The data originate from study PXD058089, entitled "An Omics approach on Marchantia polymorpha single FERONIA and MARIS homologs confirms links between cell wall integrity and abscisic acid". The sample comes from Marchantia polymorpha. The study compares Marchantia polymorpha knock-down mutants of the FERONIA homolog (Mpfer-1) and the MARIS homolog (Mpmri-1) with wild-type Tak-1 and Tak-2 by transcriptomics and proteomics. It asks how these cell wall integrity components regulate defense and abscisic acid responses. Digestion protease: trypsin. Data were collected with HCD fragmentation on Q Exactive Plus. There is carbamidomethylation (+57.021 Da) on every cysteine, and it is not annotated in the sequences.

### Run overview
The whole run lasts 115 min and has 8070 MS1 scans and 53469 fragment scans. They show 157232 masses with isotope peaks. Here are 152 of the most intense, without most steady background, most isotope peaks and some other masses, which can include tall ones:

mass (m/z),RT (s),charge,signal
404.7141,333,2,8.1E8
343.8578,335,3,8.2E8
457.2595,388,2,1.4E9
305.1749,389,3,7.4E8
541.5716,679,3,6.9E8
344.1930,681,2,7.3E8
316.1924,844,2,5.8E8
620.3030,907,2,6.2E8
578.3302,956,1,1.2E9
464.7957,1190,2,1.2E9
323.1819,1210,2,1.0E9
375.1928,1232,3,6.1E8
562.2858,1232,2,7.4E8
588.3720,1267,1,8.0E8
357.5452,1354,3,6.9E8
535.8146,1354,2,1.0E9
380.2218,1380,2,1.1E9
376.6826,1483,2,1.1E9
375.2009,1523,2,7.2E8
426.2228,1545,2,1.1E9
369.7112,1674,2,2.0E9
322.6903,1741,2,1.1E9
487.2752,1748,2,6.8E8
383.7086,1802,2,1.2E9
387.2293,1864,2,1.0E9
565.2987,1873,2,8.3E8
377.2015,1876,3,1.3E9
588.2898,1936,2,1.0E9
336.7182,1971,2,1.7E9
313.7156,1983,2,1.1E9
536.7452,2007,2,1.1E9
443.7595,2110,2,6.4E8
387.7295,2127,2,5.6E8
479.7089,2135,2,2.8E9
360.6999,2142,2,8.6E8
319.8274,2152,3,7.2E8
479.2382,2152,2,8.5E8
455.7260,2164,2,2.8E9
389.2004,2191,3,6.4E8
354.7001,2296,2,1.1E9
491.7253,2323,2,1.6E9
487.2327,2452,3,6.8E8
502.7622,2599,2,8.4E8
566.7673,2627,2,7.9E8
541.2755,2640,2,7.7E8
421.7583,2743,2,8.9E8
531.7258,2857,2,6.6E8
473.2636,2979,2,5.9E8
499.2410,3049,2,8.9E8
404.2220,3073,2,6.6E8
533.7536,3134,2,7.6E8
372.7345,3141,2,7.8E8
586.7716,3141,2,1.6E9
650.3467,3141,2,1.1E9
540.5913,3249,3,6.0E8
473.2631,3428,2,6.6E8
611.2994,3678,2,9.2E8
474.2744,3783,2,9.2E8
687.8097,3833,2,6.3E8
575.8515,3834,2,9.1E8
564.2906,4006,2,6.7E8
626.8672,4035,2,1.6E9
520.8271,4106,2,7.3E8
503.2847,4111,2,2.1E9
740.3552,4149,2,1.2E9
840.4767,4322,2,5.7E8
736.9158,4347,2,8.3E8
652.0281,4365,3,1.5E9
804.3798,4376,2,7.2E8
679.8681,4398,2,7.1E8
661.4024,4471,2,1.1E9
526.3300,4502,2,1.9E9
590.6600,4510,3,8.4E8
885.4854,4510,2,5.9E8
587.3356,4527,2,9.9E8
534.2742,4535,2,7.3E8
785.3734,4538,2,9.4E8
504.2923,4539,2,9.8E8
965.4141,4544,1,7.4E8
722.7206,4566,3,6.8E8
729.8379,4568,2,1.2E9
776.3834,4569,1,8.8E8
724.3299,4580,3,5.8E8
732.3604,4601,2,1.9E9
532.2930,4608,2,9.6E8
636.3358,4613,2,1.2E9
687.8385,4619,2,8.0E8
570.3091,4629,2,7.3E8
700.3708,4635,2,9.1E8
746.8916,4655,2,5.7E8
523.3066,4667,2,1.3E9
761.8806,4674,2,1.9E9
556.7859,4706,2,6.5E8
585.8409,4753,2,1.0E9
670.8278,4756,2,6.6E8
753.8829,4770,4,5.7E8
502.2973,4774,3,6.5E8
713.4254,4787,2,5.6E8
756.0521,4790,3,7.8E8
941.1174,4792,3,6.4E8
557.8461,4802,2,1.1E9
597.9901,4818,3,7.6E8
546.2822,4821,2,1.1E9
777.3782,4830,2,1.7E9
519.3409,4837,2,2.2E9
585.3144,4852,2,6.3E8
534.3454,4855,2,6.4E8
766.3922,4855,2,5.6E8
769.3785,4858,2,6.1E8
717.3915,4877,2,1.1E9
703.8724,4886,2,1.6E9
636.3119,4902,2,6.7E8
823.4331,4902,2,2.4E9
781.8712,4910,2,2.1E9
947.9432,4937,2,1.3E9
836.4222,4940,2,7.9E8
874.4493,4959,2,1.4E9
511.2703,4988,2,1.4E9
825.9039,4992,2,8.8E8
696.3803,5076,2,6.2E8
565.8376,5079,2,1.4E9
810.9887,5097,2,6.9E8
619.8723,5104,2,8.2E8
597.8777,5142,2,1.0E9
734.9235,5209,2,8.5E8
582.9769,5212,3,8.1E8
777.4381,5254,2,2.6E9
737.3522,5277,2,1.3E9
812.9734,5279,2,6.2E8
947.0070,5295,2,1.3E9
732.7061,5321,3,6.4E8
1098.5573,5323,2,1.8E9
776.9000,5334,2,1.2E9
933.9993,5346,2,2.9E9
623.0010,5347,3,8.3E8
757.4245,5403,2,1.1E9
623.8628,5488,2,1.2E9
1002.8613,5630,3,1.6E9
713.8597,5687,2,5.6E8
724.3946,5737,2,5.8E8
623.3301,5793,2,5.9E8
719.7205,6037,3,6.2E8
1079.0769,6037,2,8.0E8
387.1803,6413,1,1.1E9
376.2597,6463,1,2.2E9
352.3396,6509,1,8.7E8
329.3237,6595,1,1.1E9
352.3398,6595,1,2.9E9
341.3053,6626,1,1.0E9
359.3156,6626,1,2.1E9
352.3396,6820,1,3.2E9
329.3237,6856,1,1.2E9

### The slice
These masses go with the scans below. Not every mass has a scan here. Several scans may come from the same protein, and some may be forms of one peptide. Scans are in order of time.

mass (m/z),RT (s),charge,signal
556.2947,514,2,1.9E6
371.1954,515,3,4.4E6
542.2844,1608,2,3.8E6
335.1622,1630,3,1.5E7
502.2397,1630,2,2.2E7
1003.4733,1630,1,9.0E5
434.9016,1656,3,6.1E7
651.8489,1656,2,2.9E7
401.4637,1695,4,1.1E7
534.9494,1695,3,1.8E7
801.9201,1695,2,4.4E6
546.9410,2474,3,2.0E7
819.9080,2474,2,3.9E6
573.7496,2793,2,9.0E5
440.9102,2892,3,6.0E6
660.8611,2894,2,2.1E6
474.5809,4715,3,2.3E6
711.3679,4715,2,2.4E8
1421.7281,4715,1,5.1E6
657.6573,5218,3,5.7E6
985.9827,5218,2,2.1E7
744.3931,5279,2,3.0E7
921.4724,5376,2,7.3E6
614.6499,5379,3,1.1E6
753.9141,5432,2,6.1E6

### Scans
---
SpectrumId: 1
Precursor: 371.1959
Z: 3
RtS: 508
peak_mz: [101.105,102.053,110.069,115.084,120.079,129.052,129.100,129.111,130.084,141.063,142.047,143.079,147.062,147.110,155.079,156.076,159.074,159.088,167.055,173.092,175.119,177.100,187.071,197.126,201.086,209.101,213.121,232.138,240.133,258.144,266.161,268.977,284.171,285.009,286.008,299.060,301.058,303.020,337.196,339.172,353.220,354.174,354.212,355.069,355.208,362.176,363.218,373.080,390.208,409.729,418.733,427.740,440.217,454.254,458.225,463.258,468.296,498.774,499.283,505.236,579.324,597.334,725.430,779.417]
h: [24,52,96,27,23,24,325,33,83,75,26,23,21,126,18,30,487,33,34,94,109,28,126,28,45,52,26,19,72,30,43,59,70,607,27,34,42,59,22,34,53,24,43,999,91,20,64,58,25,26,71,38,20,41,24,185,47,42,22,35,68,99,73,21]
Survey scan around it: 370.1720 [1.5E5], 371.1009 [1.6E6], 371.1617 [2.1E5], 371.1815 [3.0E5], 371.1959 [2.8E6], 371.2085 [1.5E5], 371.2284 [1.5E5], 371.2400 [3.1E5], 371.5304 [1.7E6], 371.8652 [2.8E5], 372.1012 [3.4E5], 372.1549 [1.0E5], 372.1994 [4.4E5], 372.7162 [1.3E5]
Identified fragments: immonium E 102.053; immonium H 110.069; y1-NH3 130.084; y1 147.110; a2 159.074; b2 187.071; y2-H2O 266.161; y2 284.171; y3-H2O 337.196; y6-H2O 2+ 354.212; y3 355.208; y6 2+ 363.218; y7-H2O 2+ 418.733; y7 2+ 427.740; y8-H2O 2+ 454.254; int. AEKE 458.225; y8 2+ 463.258; y4 468.296; y9 2+ 498.774; y5-H2O 579.324; y5 597.334; y6 725.430
Ranked matches:
1. DAAEKEIAHK [almost certain]
Protein: amidophosphoribosyltransferase (AXG93_4182s1270, A0A176VE71)

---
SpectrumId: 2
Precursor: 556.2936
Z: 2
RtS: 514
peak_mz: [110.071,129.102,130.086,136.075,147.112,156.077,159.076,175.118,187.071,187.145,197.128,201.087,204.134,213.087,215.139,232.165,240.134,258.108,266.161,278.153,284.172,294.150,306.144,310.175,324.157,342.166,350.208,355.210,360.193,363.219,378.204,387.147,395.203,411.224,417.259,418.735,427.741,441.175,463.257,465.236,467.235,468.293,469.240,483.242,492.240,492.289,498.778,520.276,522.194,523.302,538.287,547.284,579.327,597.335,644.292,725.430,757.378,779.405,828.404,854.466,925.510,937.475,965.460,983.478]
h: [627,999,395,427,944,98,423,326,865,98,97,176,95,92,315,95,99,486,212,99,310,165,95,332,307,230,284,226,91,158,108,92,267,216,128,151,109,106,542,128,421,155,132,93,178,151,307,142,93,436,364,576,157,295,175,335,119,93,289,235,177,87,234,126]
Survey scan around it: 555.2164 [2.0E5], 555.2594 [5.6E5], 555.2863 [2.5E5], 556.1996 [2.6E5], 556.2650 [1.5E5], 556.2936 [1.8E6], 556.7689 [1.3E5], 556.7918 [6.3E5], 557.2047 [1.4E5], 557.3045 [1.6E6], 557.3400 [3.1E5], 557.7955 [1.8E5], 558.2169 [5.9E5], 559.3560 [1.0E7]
Same neutral mass as scan 1, at another charge and at about the same time. Shared peaks include that scan's y3, y4, y5, y6, y6 2+, y7 2+, y8 2+ and y9 2+.
Identified fragments: immonium H 110.071; y1-H2O 129.102; y1-NH3 130.086; y1 147.112; a2 159.076; b2 187.071; int. AE 201.087; b3 258.108; y2-H2O 266.161; y2 284.172; y3 355.210; y6 2+ 363.219; b4 387.147; y7-H2O 2+ 418.735; y7 2+ 427.741; y8 2+ 463.257; y4 468.293; b9 2+ 483.242; y9 2+ 498.778; precursor-H2O 2+ 547.284; y5-H2O 579.327; y5 597.335; b6 644.292; y6 725.430; b7 757.378; b8 828.404; y7 854.466; y8 925.510; a9 937.475; b9 965.460
Ranked matches:
1. DAAEKEIAHK [almost certain]
Protein: amidophosphoribosyltransferase (AXG93_4182s1270, A0A176VE71)

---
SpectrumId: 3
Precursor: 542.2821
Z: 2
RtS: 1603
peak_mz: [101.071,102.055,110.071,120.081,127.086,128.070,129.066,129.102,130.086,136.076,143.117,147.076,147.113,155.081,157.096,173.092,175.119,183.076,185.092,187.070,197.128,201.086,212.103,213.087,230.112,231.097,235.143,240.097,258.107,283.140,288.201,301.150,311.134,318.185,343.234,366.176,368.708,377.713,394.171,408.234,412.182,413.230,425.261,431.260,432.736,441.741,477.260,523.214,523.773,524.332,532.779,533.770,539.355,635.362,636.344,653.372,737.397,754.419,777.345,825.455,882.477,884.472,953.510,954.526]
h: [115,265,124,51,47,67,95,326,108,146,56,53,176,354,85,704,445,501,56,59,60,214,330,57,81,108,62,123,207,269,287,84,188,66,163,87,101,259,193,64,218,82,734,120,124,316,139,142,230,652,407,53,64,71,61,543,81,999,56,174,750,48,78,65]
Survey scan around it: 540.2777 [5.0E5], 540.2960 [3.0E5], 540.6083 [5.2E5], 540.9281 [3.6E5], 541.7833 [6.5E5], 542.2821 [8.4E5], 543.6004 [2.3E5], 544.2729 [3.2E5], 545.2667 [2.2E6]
Identified fragments: int. AG-CO 101.071; a1 102.055; immonium H 110.071; int. AG 129.066; a2 173.092; y1 175.119; b2-H2O 183.076; b2 201.086; int. TE-H2O 213.087; a3 230.112; int. TE 231.097; b3-H2O 240.097; b3 258.107; y2 288.201; int. AGAT 301.150; b4-H2O 311.134; y5-H2O 2+ 318.185; int. EVH 366.176; y6-H2O 2+ 368.708; y6 2+ 377.713; y3-NH3 408.234; b5-H2O 412.182; y7 2+ 413.230; y3 425.261; y8-H2O 2+ 432.736; y8 2+ 441.741; y9 2+ 477.260; y4 524.332; precursor-H2O 2+ 532.779; y5-H2O 635.362; y5-NH3 636.344; y5 653.372; y6-NH3 737.397; y6 754.419; b8-H2O 777.345; y7 825.455; y8 882.477; y9 953.510
Ranked matches:
1. EAGATEVHLR isolated at M+1 [almost certain]
Protein: amidophosphoribosyltransferase (AXG93_4182s1270, A0A176VE71)

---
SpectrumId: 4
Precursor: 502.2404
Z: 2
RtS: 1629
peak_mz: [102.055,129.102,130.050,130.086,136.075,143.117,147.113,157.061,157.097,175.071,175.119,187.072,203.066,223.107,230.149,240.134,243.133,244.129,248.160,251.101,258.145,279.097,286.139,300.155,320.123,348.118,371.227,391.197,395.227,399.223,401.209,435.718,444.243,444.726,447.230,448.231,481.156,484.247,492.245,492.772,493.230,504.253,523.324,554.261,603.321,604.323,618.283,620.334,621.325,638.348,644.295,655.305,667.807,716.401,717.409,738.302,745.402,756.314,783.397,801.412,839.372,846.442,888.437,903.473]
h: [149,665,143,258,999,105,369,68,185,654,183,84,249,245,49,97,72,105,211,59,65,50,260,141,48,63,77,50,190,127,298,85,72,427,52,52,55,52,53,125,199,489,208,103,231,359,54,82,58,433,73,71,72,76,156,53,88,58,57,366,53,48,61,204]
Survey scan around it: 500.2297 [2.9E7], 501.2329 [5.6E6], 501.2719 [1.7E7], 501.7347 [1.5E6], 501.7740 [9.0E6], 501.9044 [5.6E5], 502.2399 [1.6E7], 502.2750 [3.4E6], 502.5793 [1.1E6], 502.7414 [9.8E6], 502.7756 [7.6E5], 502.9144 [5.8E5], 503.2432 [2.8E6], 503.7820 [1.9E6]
Identified fragments: y1-H2O 129.102; y1-NH3 130.086; immonium Y 136.075; y1 147.113; a2 175.071; b2 203.066; int. SY-CO 223.107; y2-H2O 230.149; int. DK 244.129; y2 248.160; int. SY 251.101; int. YD 279.097; b3-H2O 348.118; int. DKF 391.197; y3 395.227; y6 2+ 401.209; y7-H2O 2+ 435.718; y7 2+ 444.726; b4 481.156; int. DKFT 492.245; precursor-H2O 2+ 493.230; y4 523.324; int. YDKF 554.261; y5-H2O 620.334; y5-NH3 621.325; y5 638.348; b6-H2O 738.302; b6 756.314; y6-H2O 783.397; y6 801.412; y7 888.437
Ranked matches:
1. DSYDKFTK [almost certain]
Protein: thioredoxin-dependent peroxiredoxin (AXG93_4368s2330, A0A176VZF9)

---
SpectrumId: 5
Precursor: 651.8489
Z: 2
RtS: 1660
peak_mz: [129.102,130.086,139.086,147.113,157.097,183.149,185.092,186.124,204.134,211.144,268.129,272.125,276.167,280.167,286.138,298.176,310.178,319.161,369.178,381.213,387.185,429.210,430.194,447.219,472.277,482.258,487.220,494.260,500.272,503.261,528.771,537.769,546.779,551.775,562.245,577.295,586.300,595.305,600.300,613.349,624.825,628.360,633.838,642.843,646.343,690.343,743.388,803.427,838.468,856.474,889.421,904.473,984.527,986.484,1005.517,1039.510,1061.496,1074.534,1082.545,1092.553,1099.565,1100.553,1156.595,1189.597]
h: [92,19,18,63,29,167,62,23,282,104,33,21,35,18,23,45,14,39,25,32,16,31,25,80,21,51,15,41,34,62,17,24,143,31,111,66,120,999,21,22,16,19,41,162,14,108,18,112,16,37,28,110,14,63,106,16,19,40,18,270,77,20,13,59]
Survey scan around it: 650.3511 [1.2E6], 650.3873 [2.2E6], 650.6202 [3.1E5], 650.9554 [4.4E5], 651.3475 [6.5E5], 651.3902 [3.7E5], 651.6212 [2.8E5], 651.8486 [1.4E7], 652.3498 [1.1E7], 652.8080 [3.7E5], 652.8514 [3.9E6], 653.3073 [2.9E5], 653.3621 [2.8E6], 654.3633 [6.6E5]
Identified fragments: y1-H2O 129.102; y1-NH3 130.086; y1 147.113; int. PS-CO 157.097; a2 183.149; int. PS 185.092; y2-H2O 186.124; y2 204.134; b2 211.144; int. PST-H2O 268.129; b3-H2O 280.167; int. PST 286.138; b3 298.176; y3 319.161; b4-H2O 381.213; int. PSTT 387.185; y4-H2O 429.210; y4-NH3 430.194; y4 447.219; a5 472.277; b5-H2O 482.258; y9-H2O 2+ 494.260; b5 500.272; y9 2+ 503.261; y10-H2O 2+ 537.769; y10 2+ 546.779; y5 562.245; y11-H2O 2+ 586.300; y11 2+ 595.305; b6 613.349; precursor-H2O 2+ 642.843; y6 690.343; y7 803.427; b8-H2O 838.468; b8 856.474; y8 904.473; b9 984.527; y9 1005.517; y10-H2O 1074.534; b10-NH3 1082.545; y10 1092.553; b10 1099.565; b11 1156.595; y11 1189.597
Ranked matches:
1. LPSTTLKDQDGK [almost certain]
Protein: thioredoxin-dependent peroxiredoxin (AXG93_4368s2330, A0A176VZF9)

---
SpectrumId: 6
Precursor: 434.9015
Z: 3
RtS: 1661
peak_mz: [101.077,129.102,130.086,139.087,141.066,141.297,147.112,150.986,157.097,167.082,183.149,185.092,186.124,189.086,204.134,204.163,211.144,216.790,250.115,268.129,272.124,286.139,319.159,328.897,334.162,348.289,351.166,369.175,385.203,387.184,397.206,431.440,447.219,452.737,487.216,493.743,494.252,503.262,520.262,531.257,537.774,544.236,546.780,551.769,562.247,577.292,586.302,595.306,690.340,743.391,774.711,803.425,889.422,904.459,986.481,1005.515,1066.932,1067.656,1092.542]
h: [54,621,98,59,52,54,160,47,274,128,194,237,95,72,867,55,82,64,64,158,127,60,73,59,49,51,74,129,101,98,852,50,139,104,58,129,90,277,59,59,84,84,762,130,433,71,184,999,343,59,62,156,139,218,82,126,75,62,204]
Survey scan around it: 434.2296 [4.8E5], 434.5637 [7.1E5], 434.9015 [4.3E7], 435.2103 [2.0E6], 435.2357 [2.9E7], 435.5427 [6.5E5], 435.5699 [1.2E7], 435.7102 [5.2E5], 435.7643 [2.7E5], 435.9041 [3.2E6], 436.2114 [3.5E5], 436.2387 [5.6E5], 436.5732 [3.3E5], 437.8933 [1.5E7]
The same neutral mass as scan 5, at another charge and at about the same time. Recurring here: that scan's y6, y7, y8, y9, y9 2+, y10, y10 2+ and y11 2+.
Identified fragments: y1-H2O 129.102; y1-NH3 130.086; y1 147.112; int. PS-CO 157.097; int. PS-H2O 167.082; a2 183.149; int. PS 185.092; y2-H2O 186.124; int. ST 189.086; y2 204.134; b2 211.144; int. PST-H2O 268.129; int. PST 286.139; y3 319.159; int. PSTT 387.184; y11 3+ 397.206; y4 447.219; y8 2+ 452.737; int. KDQD 487.216; y9-H2O 2+ 494.252; y9 2+ 503.262; y10-H2O 2+ 537.774; y5-H2O 544.236; y10 2+ 546.780; y5 562.247; y11-H2O 2+ 586.302; y11 2+ 595.306; y6 690.340; y7 803.425; y8 904.459; y9 1005.515; y10 1092.542
Ranked matches:
1. LPSTTLKDQDGK [almost certain]
Protein: thioredoxin-dependent peroxiredoxin (AXG93_4368s2330, A0A176VZF9)

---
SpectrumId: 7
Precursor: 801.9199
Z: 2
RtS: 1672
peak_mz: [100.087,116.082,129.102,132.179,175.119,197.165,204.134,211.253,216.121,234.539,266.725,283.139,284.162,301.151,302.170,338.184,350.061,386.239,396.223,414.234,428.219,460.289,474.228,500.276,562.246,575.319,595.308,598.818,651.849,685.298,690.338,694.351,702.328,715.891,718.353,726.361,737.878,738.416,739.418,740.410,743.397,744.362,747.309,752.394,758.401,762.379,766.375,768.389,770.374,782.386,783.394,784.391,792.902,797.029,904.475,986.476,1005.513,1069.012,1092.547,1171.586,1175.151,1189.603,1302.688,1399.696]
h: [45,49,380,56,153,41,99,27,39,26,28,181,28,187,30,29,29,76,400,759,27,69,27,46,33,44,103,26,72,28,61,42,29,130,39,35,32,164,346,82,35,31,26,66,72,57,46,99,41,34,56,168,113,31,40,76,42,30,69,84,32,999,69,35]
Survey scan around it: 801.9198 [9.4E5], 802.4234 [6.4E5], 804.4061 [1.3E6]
Relative to scan 5, the neutral mass is about 300.14 Da heavier. Shared peaks include that scan's y2, y5, y6, y8, y9, y10, y11 and y11 2+. Shifted by that mass: that scan's b10 to 1399.696 (b13 here).
Identified fragments: y1-H2O 129.102; y2 204.134; b3-H2O 283.139; b3 301.151; a4 386.239; b4-H2O 396.223; b4 414.234; y5 562.246; y11 2+ 595.308; y12 2+ 651.849; y6 690.338; y13 2+ 715.891; b8-NH3 783.394; precursor-H2O 2+ 792.902; y8 904.475; y9 1005.513; y10 1092.547; y11-H2O 1171.586; y11 1189.603; y12 1302.688; b13 1399.696
Ranked matches:
1. GDKLPSTTLKDQDGK [almost certain]
Protein: thioredoxin-dependent peroxiredoxin (AXG93_4368s2330, A0A176VZF9)

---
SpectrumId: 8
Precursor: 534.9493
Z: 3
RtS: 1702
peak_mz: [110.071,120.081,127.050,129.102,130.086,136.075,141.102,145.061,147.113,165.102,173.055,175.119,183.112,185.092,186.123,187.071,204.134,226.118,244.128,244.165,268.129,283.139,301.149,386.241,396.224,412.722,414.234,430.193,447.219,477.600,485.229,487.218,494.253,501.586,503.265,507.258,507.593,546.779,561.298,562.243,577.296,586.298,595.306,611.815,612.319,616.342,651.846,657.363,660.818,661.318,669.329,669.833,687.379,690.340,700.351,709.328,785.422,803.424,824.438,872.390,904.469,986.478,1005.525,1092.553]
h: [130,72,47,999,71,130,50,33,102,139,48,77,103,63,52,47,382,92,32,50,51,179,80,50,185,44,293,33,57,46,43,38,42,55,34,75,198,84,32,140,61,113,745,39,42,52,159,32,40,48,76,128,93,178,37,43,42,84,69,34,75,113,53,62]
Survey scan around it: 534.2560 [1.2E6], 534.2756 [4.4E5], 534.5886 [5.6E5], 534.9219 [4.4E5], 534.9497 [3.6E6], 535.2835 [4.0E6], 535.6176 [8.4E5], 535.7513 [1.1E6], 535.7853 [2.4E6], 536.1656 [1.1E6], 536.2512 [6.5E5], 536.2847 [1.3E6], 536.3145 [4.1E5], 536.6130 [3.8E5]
The same neutral mass as scan 7, at another charge and at about the same time. Shared peaks include that scan's y2, y5, y6, y8, y9, y10, y11 2+ and y12 2+.
Identified fragments: y1-H2O 129.102; y1-NH3 130.086; a2 145.061; y1 147.113; b2 173.055; int. PS 185.092; y2-H2O 186.123; y2 204.134; int. DK 244.128; b3-H2O 283.139; b3 301.149; a4 386.241; b4-H2O 396.224; b4 414.234; y4-NH3 430.193; y4 447.219; y13 3+ 477.600; y9 2+ 503.265; y10 2+ 546.779; y5 562.243; y11-H2O 2+ 586.298; y11 2+ 595.306; y12 2+ 651.846; y6 690.340; b13 2+ 700.351; y7 803.424; y8 904.469; y9 1005.525; y10 1092.553
Ranked matches:
1. GDKLPSTTLKDQDGK [almost certain]
Protein: thioredoxin-dependent peroxiredoxin (AXG93_4368s2330, A0A176VZF9)

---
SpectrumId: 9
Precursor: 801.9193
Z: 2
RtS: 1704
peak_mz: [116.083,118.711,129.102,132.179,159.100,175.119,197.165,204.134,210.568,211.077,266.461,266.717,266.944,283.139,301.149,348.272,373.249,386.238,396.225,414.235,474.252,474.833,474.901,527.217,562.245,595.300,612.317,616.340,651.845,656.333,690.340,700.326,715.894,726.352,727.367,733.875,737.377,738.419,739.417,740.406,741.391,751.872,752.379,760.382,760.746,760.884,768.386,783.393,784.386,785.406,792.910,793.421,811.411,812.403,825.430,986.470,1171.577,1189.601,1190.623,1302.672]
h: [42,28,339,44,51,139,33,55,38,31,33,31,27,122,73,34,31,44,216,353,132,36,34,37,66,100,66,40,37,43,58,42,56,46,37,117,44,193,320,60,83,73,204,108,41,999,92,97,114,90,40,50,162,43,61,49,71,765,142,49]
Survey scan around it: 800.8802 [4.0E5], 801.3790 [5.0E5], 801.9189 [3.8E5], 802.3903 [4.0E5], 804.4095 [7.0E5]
Same precursor as scan 7. Shared peaks include scan 7's b4, y2, y5, y6, y11, y11 2+, y12 2+ and y13 2+.
Identified fragments: y1-H2O 129.102; y2 204.134; b3-H2O 283.139; b3 301.149; a4 386.238; b4-H2O 396.225; b4 414.235; y5 562.245; y11 2+ 595.300; y12 2+ 651.845; y6 690.340; y13 2+ 715.894; y7-H2O 785.406; precursor-H2O 2+ 792.910; y11 1189.601
Ranked matches:
1. GDKLPSTTLKDQDGK [highly likely]
Protein: thioredoxin-dependent peroxiredoxin (AXG93_4368s2330, A0A176VZF9)

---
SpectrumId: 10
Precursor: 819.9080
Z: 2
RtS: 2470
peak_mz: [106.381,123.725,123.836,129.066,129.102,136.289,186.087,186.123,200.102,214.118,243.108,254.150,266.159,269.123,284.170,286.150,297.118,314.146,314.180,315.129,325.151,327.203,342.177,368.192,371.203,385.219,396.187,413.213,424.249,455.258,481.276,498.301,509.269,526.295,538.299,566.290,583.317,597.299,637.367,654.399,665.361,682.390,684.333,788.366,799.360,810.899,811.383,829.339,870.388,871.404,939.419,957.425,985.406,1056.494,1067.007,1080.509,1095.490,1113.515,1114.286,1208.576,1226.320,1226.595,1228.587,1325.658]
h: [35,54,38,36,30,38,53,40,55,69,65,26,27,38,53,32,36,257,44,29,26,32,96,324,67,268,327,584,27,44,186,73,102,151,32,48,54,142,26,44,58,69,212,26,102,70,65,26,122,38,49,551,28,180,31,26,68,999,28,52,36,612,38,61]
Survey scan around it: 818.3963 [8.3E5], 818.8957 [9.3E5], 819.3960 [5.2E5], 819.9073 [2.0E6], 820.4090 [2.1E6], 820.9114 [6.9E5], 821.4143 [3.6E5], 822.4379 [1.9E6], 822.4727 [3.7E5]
Identified fragments: b2 129.066; y1-H2O 129.102; int. AN 186.087; int. NV-CO 186.123; b3 200.102; int. NV 214.118; int. GAN 243.108; y2-H2O 266.159; y2 284.170; a4 286.150; b4-NH3 297.118; b4 314.146; int. NVI 327.203; int. GANV 342.177; y3 371.203; a5 385.219; b5-NH3 396.187; b5 413.213; a6 498.301; b6-NH3 509.269; b6 526.295; b7-NH3 566.290; b7 583.317; y5 597.299; b8-NH3 665.361; b8 682.390; y6 684.333; y7 799.360; precursor-H2O 2+ 810.899; precursor-NH3 2+ 811.383; y8 870.388; y9-H2O 939.419; y9 957.425; y10 1056.494; y11 1113.515; y12-H2O 1208.576; y12 1226.595; y13 1325.658
Ranked matches:
1. AGANVIGVSADSPESHK [almost certain]
Protein: thioredoxin-dependent peroxiredoxin (AXG93_4368s2330, A0A176VZF9)

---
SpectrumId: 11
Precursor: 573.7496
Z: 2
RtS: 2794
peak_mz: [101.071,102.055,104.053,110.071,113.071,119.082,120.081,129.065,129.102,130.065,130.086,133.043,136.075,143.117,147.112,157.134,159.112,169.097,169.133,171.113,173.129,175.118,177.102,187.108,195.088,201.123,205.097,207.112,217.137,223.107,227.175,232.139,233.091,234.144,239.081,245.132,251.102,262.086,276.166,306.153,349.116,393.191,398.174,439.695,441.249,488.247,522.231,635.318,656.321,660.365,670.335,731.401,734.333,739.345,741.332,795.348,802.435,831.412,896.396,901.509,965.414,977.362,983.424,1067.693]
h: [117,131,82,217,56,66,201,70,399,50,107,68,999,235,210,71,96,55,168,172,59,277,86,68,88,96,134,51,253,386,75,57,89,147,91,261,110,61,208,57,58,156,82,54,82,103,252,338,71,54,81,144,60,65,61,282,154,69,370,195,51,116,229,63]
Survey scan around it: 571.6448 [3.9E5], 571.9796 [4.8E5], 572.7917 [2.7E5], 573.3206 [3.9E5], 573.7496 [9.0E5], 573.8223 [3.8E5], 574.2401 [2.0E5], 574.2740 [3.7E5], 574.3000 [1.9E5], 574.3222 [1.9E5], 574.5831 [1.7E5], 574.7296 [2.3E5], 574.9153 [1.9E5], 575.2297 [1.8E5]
Identified fragments: immonium E 102.055; immonium M 104.053; immonium C(cam) 133.043; immonium Y 136.075; y1 175.118; a2 223.107; b2-H2O 233.091; b2 251.102; int. STC 349.116; y3 393.191; y6 2+ 398.174; y7-H2O 2+ 439.695; y4 522.231; y5 635.318; y6 795.348; y7 896.396; y8-H2O 965.414; y8 983.424
Ranked matches:
1. YSTCLESMR [almost certain]
Protein: Uncharacterized protein (Mp_7g16010, A0AAF6C062)
Likely co-fragmented peptide: IMVAAAQSNLK (2+), giving y1 147.112; b2 245.132; y6 660.365; y7 731.401; y8 802.435; y9 901.509

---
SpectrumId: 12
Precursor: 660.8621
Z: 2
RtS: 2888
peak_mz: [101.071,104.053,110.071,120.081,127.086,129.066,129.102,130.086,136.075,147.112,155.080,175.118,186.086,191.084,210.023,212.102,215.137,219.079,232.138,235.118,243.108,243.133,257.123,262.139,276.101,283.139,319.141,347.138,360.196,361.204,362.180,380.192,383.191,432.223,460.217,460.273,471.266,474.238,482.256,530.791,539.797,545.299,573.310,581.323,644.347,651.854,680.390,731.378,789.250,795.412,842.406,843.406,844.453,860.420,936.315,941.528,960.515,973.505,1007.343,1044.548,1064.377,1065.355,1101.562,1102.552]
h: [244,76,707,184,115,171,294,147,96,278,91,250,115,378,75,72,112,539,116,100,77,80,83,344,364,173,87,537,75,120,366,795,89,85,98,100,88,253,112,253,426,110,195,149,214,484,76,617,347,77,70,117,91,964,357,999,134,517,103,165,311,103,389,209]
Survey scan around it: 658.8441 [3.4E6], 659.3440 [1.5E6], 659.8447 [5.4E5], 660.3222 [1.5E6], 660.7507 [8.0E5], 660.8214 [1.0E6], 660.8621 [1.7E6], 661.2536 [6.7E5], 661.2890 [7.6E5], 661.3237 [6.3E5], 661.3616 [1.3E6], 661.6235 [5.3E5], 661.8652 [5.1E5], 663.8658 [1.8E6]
Identified fragments: immonium H 110.071; y1-H2O 129.102; y1-NH3 130.086; y1 147.112; a2 215.137; b2 243.133; y2 262.139; y3 361.204; b3-H2O 362.180; b3 380.192; int. PGEV 383.191; y4 460.273; y9 2+ 471.266; int. PGEVV 482.256; y10-H2O 2+ 530.791; y10 2+ 539.797; precursor-H2O 2+ 651.854; y9 941.528; b9 960.515
Ranked matches:
1. EIHPGEVVVVDK [almost certain]
Protein: amidophosphoribosyltransferase (AXG93_4182s1270, A0A176VE71)

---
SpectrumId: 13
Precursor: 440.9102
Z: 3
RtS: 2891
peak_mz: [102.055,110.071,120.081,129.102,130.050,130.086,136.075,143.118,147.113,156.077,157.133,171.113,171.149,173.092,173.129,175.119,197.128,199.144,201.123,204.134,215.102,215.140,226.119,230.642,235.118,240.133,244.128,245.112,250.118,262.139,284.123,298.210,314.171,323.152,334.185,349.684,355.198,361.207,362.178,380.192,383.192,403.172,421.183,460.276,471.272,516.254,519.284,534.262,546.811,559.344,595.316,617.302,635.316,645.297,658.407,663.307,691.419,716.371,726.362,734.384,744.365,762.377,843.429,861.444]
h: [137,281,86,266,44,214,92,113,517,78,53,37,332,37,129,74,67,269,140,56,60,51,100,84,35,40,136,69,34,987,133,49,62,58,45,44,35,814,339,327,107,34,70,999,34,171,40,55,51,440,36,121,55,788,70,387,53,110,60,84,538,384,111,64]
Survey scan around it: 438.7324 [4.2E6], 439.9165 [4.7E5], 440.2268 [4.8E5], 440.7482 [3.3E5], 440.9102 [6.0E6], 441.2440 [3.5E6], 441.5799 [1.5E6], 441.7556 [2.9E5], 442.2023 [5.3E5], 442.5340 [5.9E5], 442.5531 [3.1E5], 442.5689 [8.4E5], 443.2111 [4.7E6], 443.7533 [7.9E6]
Same neutral mass as scan 12, at another charge and at about the same time. The peaks in common include that scan's b3, y1, y2, y3, y4 and y9 2+.
Identified fragments: a1 102.055; immonium H 110.071; y1-H2O 129.102; y1-NH3 130.086; y1 147.113; int. VV-CO 171.149; int. VV 199.144; int. VD 215.102; a2 215.140; y4 2+ 230.642; int. HP 235.118; y2-H2O 244.128; y2-NH3 245.112; y2 262.139; int. PGE 284.123; int. VVV 298.210; int. VVD 314.171; b6-H2O 2+ 323.152; y3 361.207; b3-H2O 362.178; b3 380.192; int. PGEV 383.192; int. HPGE 421.183; y4 460.276; y9 2+ 471.272; b5-H2O 516.254; b5 534.262; y5 559.344; a6 635.316; b6-H2O 645.297; y6 658.407; b6 663.307; a7 734.384; b7-H2O 744.365; b7 762.377; b8-H2O 843.429; b8 861.444
Ranked matches:
1. EIHPGEVVVVDK [almost certain]
Protein: amidophosphoribosyltransferase (AXG93_4182s1270, A0A176VE71)

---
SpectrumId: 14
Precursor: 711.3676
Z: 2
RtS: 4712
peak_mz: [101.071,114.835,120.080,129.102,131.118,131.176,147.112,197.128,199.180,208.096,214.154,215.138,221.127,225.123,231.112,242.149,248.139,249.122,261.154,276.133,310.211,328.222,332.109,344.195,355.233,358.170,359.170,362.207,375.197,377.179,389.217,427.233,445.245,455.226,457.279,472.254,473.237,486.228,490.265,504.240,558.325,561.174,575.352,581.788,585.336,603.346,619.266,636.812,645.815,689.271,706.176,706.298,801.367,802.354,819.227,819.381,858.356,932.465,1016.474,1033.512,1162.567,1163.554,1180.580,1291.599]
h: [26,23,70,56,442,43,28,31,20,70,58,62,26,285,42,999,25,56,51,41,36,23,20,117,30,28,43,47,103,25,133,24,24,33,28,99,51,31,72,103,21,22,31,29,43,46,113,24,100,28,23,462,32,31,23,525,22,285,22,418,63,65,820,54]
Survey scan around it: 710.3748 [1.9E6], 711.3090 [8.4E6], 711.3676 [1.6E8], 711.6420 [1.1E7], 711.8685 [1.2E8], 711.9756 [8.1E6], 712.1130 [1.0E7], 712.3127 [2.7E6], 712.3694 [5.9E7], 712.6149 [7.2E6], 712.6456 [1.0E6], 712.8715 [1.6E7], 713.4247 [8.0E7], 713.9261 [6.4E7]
Identified fragments: immonium Q 101.071; immonium F 120.080; y1-H2O 129.102; y1 147.112; int. TL-H2O 197.128; a2 214.154; int. TL 215.138; int. FT-CO 221.127; b2-NH3 225.123; int. FT-H2O 231.112; b2 242.149; int. QF-CO 248.139; int. FT 249.122; y2 261.154; int. QF 276.133; int. TLL-H2O 310.211; int. TLL 328.222; int. SDE 332.109; int. FTL-H2O 344.195; y3-NH3 358.170; int. QFT-H2O 359.170; int. FTL 362.207; y3 375.197; int. QFT 377.179; b3 389.217; b4-H2O 472.254; b4-NH3 473.237; y4-H2O 486.228; b4 490.265; y4 504.240; a5 575.352; y10-H2O 2+ 581.788; b5-H2O 585.336; b5 603.346; y5 619.266; y11-H2O 2+ 645.815; y6-NH3 689.271; y6 706.298; y7-H2O 801.367; y7-NH3 802.354; y7 819.381; y8 932.465; y9 1033.512; y10-H2O 1162.567; y10-NH3 1163.554; y10 1180.580
Ranked matches:
1. LQFTLLSDENNK [almost certain]
Protein: thioredoxin-dependent peroxiredoxin (AXG93_4368s2330, A0A176VZF9)

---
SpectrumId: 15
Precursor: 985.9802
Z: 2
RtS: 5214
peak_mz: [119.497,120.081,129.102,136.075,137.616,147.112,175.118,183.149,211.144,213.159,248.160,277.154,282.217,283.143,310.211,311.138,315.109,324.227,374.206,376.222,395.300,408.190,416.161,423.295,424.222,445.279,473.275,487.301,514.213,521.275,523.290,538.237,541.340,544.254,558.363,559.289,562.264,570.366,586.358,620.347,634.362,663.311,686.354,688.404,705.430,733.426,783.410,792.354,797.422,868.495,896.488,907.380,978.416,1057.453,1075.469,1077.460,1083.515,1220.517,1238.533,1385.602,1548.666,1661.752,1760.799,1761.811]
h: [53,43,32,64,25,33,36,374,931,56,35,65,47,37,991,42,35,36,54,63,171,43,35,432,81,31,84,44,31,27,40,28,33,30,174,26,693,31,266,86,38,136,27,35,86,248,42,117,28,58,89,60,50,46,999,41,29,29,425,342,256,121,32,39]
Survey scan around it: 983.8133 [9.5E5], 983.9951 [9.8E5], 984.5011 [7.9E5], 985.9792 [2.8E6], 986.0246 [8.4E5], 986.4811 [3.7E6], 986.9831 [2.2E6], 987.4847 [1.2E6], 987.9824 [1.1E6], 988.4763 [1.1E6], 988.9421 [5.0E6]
Identified fragments: immonium F 120.081; y1-H2O 129.102; immonium Y 136.075; y1 147.112; a2 183.149; b2 211.144; int. LV 213.159; y2 248.160; int. LY 277.154; a3 282.217; int. YF-CO 283.143; b3 310.211; int. YF 311.138; int. PGC 315.109; int. VLY 376.222; a4 395.300; y3 408.190; int. TPGC 416.161; b4 423.295; int. LYF 424.222; int. PADET 514.213; int. VLYF 523.290; y10 2+ 538.237; y5-H2O 544.254; a5 558.363; y5 562.264; b5 586.358; y6 663.311; a6 705.430; b6 733.426; y7 792.354; a7 868.495; b7 896.488; y8 907.380; y9 978.416; y10-H2O 1057.453; y10 1075.469; y11-H2O 1220.517; y11 1238.533; y12 1385.602; y13 1548.666; y14 1661.752
Ranked matches:
1. PLVLYFYPADETPGCTK [almost certain]
Protein: thioredoxin-dependent peroxiredoxin (AXG93_4368s2330, A0A176VZF9)

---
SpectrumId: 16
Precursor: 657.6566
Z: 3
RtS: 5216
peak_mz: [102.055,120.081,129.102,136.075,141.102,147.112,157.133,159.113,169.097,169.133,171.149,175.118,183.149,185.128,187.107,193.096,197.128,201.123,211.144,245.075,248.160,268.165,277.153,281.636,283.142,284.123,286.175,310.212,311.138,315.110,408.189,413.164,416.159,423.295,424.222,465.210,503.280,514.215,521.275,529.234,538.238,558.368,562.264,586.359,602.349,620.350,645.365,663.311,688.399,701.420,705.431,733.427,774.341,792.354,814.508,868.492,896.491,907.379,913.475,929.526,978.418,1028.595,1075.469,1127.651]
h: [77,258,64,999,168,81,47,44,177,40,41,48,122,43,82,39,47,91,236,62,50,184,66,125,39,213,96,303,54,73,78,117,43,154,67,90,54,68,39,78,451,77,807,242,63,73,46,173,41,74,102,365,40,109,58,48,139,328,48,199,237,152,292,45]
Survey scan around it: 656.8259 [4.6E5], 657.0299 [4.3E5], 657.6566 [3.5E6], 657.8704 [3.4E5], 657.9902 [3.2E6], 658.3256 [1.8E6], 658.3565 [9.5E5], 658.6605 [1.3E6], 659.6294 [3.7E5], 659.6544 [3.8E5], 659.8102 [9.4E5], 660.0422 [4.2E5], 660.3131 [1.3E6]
The same neutral mass as scan 15, in a different charge state and at about the same time. Shared peaks include scan 15's y3, y5, y6, y7, y8, y9, y10 and y10 2+.
Identified fragments: immonium E 102.055; immonium F 120.081; y1-H2O 129.102; immonium Y 136.075; int. PA-CO 141.102; y1 147.112; int. PA 169.097; a2 183.149; b2 211.144; int. DE 245.075; y2 248.160; int. LY 277.153; y5 2+ 281.636; int. YF-CO 283.142; int. PAD 284.123; b3 310.212; int. YF 311.138; int. PGC 315.110; y3 408.189; int. PADE 413.164; int. TPGC 416.159; b4 423.295; int. LYF 424.222; y4 465.210; int. PADET 514.215; y10-H2O 2+ 529.234; y10 2+ 538.238; y5 562.264; b5 586.359; y6 663.311; a6 705.431; b6 733.427; y7-H2O 774.341; y7 792.354; a7 868.492; b7 896.491; y8 907.379; y9 978.418; y10 1075.469
Ranked matches:
1. PLVLYFYPADETPGCTK [almost certain]
Protein: thioredoxin-dependent peroxiredoxin (AXG93_4368s2330, A0A176VZF9)

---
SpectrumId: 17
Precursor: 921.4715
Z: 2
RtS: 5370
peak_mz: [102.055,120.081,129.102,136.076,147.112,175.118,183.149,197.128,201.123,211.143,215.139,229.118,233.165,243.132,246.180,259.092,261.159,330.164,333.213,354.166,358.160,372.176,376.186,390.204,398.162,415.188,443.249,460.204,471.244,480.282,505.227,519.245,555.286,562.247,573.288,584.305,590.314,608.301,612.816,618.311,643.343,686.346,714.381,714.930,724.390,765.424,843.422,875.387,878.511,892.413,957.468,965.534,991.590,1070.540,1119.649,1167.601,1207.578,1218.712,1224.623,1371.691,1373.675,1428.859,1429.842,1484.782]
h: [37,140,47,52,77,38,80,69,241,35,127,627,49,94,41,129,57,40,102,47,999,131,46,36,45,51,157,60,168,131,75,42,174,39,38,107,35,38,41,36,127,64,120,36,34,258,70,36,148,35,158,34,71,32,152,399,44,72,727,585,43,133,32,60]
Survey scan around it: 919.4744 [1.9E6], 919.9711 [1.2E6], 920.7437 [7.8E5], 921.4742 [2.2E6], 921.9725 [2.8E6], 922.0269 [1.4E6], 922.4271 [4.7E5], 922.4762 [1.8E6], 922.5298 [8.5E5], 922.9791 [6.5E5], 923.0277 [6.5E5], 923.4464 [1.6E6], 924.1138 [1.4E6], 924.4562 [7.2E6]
Identified fragments: immonium E 102.055; immonium F 120.081; y1-H2O 129.102; immonium Y 136.076; y1 147.112; int. PI-CO 183.149; a2 201.123; int. PI 211.143; int. EI-CO 215.139; b2 229.118; int. IF-CO 233.165; int. EI 243.132; y2 246.180; int. EE 259.092; int. IF 261.159; a3 330.164; y3 333.213; int. EEI-H2O 354.166; b3 358.160; int. EEI 372.176; int. EIF 390.204; a4 443.249; b4 471.244; y4 480.282; int. EEIF 519.245; y10 2+ 584.305; a5 590.314; y11 2+ 612.816; b5 618.311; y5 643.343; y12 2+ 686.346; y6 714.381; y7 843.422; y8 957.468; y9 1070.540; y10 1167.601; y11 1224.623; y12 1371.691; y13 1484.782
Ranked matches:
1. VEEIFGPINEAYFSVK [almost certain]
Protein: H/ACA ribonucleoprotein complex subunit (AXG93_2931s1510, A0A176VVS4)

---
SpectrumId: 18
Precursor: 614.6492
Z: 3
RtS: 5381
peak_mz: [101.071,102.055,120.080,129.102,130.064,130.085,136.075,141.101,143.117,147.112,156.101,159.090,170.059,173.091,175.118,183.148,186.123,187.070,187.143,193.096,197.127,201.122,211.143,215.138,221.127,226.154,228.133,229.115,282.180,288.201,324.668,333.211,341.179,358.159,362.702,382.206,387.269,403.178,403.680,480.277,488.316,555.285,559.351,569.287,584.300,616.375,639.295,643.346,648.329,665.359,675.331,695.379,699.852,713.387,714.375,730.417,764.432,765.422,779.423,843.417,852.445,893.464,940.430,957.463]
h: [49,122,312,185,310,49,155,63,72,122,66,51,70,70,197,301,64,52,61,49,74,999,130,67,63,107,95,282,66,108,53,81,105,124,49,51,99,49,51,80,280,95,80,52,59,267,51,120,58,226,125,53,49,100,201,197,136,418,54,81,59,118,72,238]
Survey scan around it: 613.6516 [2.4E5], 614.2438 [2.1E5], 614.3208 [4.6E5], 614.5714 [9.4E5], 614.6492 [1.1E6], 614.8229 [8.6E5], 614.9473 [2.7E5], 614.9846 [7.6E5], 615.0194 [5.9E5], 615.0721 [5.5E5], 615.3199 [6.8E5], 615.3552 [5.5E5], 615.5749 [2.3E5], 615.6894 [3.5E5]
The same neutral mass as scan 17, in a different charge state and at about the same time. Shared peaks include scan 17's y1, y3, y4, y5, y6, y7, y8 and y10 2+.
Identified fragments: immonium E 102.055; immonium F 120.080; y1-H2O 129.102; y1-NH3 130.085; immonium Y 136.075; y1 147.112; a2 201.122; b2 229.115; y3 333.211; b3 358.159; int. GPIN 382.206; y4 480.277; y10 2+ 584.300; y5 643.346; b6 675.331; y6 714.375; y7 843.417; y8-NH3 940.430; y8 957.463
Ranked matches:
1. VEEIFGPINEAYFSVK [almost certain]
Protein: H/ACA ribonucleoprotein complex subunit (AXG93_2931s1510, A0A176VVS4)

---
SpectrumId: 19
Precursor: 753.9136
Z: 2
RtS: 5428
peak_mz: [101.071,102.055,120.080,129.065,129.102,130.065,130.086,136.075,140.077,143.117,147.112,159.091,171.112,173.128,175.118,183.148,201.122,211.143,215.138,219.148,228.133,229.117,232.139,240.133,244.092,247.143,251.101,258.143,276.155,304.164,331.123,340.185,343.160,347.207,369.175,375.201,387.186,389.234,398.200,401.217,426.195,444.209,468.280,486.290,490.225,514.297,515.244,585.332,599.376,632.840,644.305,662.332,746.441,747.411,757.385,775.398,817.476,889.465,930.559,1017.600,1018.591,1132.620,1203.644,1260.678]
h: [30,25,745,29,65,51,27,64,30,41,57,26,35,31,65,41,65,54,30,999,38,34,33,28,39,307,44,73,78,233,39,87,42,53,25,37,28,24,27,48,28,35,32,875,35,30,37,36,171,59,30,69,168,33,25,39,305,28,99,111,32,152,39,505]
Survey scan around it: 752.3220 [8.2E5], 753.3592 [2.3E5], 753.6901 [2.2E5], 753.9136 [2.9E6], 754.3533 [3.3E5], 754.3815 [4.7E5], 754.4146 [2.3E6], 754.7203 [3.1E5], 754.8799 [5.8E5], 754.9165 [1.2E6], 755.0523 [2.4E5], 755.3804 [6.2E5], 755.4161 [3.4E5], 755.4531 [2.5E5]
Identified fragments: int. GA-CO 101.071; immonium E 102.055; immonium F 120.080; int. GA 129.065; y1-H2O 129.102; y1-NH3 130.086; y1 147.112; int. SL-CO 173.128; int. LP-CO 183.148; int. SL 201.122; int. LP 211.143; a2 219.148; int. VGA 228.133; int. GAD 244.092; b2 247.143; y2-H2O 258.143; y2 276.155; b3 304.164; int. GADS 331.123; int. PLE 340.185; int. VGAD 343.160; a4 347.207; b4 375.201; int. ADSL 387.186; y3 389.234; y4-H2O 468.280; y4 486.290; b5 490.225; y5 599.376; y6 746.441; y7 817.476; y8 930.559; y9 1017.600; y10 1132.620; y12 1260.678
Ranked matches:
1. FVGADSLAFLPLEK [almost certain]
Protein: amidophosphoribosyltransferase (AXG93_4182s1270, A0A176VE71)

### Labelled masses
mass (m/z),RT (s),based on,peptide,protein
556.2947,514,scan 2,DAAEKEIAHK,amidophosphoribosyltransferase (A0A176VE71)
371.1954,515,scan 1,DAAEKEIAHK,amidophosphoribosyltransferase (A0A176VE71)
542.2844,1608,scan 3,EAGATEVHLR isolated at M+1,amidophosphoribosyltransferase (A0A176VE71)
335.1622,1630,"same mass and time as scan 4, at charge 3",DSYDKFTK,thioredoxin-dependent peroxiredoxin (A0A176VZF9)
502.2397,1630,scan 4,DSYDKFTK,thioredoxin-dependent peroxiredoxin (A0A176VZF9)
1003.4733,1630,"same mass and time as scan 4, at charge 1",DSYDKFTK,thioredoxin-dependent peroxiredoxin (A0A176VZF9)
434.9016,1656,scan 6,LPSTTLKDQDGK,thioredoxin-dependent peroxiredoxin (A0A176VZF9)
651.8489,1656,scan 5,LPSTTLKDQDGK,thioredoxin-dependent peroxiredoxin (A0A176VZF9)
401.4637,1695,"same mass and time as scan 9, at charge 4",GDKLPSTTLKDQDGK,thioredoxin-dependent peroxiredoxin (A0A176VZF9)
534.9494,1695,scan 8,GDKLPSTTLKDQDGK,thioredoxin-dependent peroxiredoxin (A0A176VZF9)
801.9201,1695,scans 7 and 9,GDKLPSTTLKDQDGK,thioredoxin-dependent peroxiredoxin (A0A176VZF9)
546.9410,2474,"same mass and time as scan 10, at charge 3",AGANVIGVSADSPESHK,thioredoxin-dependent peroxiredoxin (A0A176VZF9)
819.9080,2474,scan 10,AGANVIGVSADSPESHK,thioredoxin-dependent peroxiredoxin (A0A176VZF9)
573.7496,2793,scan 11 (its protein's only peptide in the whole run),YSTCLESMR,Uncharacterized protein (A0AAF6C062) (rests on one peptide)
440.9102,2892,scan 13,EIHPGEVVVVDK,amidophosphoribosyltransferase (A0A176VE71)
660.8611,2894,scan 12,EIHPGEVVVVDK,amidophosphoribosyltransferase (A0A176VE71)
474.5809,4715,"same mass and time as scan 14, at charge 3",LQFTLLSDENNK,thioredoxin-dependent peroxiredoxin (A0A176VZF9)
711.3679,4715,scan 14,LQFTLLSDENNK,thioredoxin-dependent peroxiredoxin (A0A176VZF9)
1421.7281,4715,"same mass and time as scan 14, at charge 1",LQFTLLSDENNK,thioredoxin-dependent peroxiredoxin (A0A176VZF9)
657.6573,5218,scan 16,PLVLYFYPADETPGCTK,thioredoxin-dependent peroxiredoxin (A0A176VZF9)
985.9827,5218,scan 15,PLVLYFYPADETPGCTK,thioredoxin-dependent peroxiredoxin (A0A176VZF9)
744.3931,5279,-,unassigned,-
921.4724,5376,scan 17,VEEIFGPINEAYFSVK,H/ACA ribonucleoprotein complex subunit (A0A176VVS4)
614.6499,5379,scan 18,VEEIFGPINEAYFSVK,H/ACA ribonucleoprotein complex subunit (A0A176VVS4)
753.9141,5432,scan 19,FVGADSLAFLPLEK,amidophosphoribosyltransferase (A0A176VE71)

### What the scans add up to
- Scans 1, 2, 3, 12, 13 and 19: 4 peptides of amidophosphoribosyltransferase (AXG93_4182s1270, A0A176VE71). These scans cover residues 585-596, 740-749, 784-797 and 828-837 of its 871 residues.
- Scans 4, 5, 6, 7, 8, 9, 10, 14, 15 and 16: 6 peptides of thioredoxin-dependent peroxiredoxin (AXG93_4368s2330, A0A176VZF9). These scans cover residues 72-86, 97-113, 120-144 and 152-163 of its 216 residues.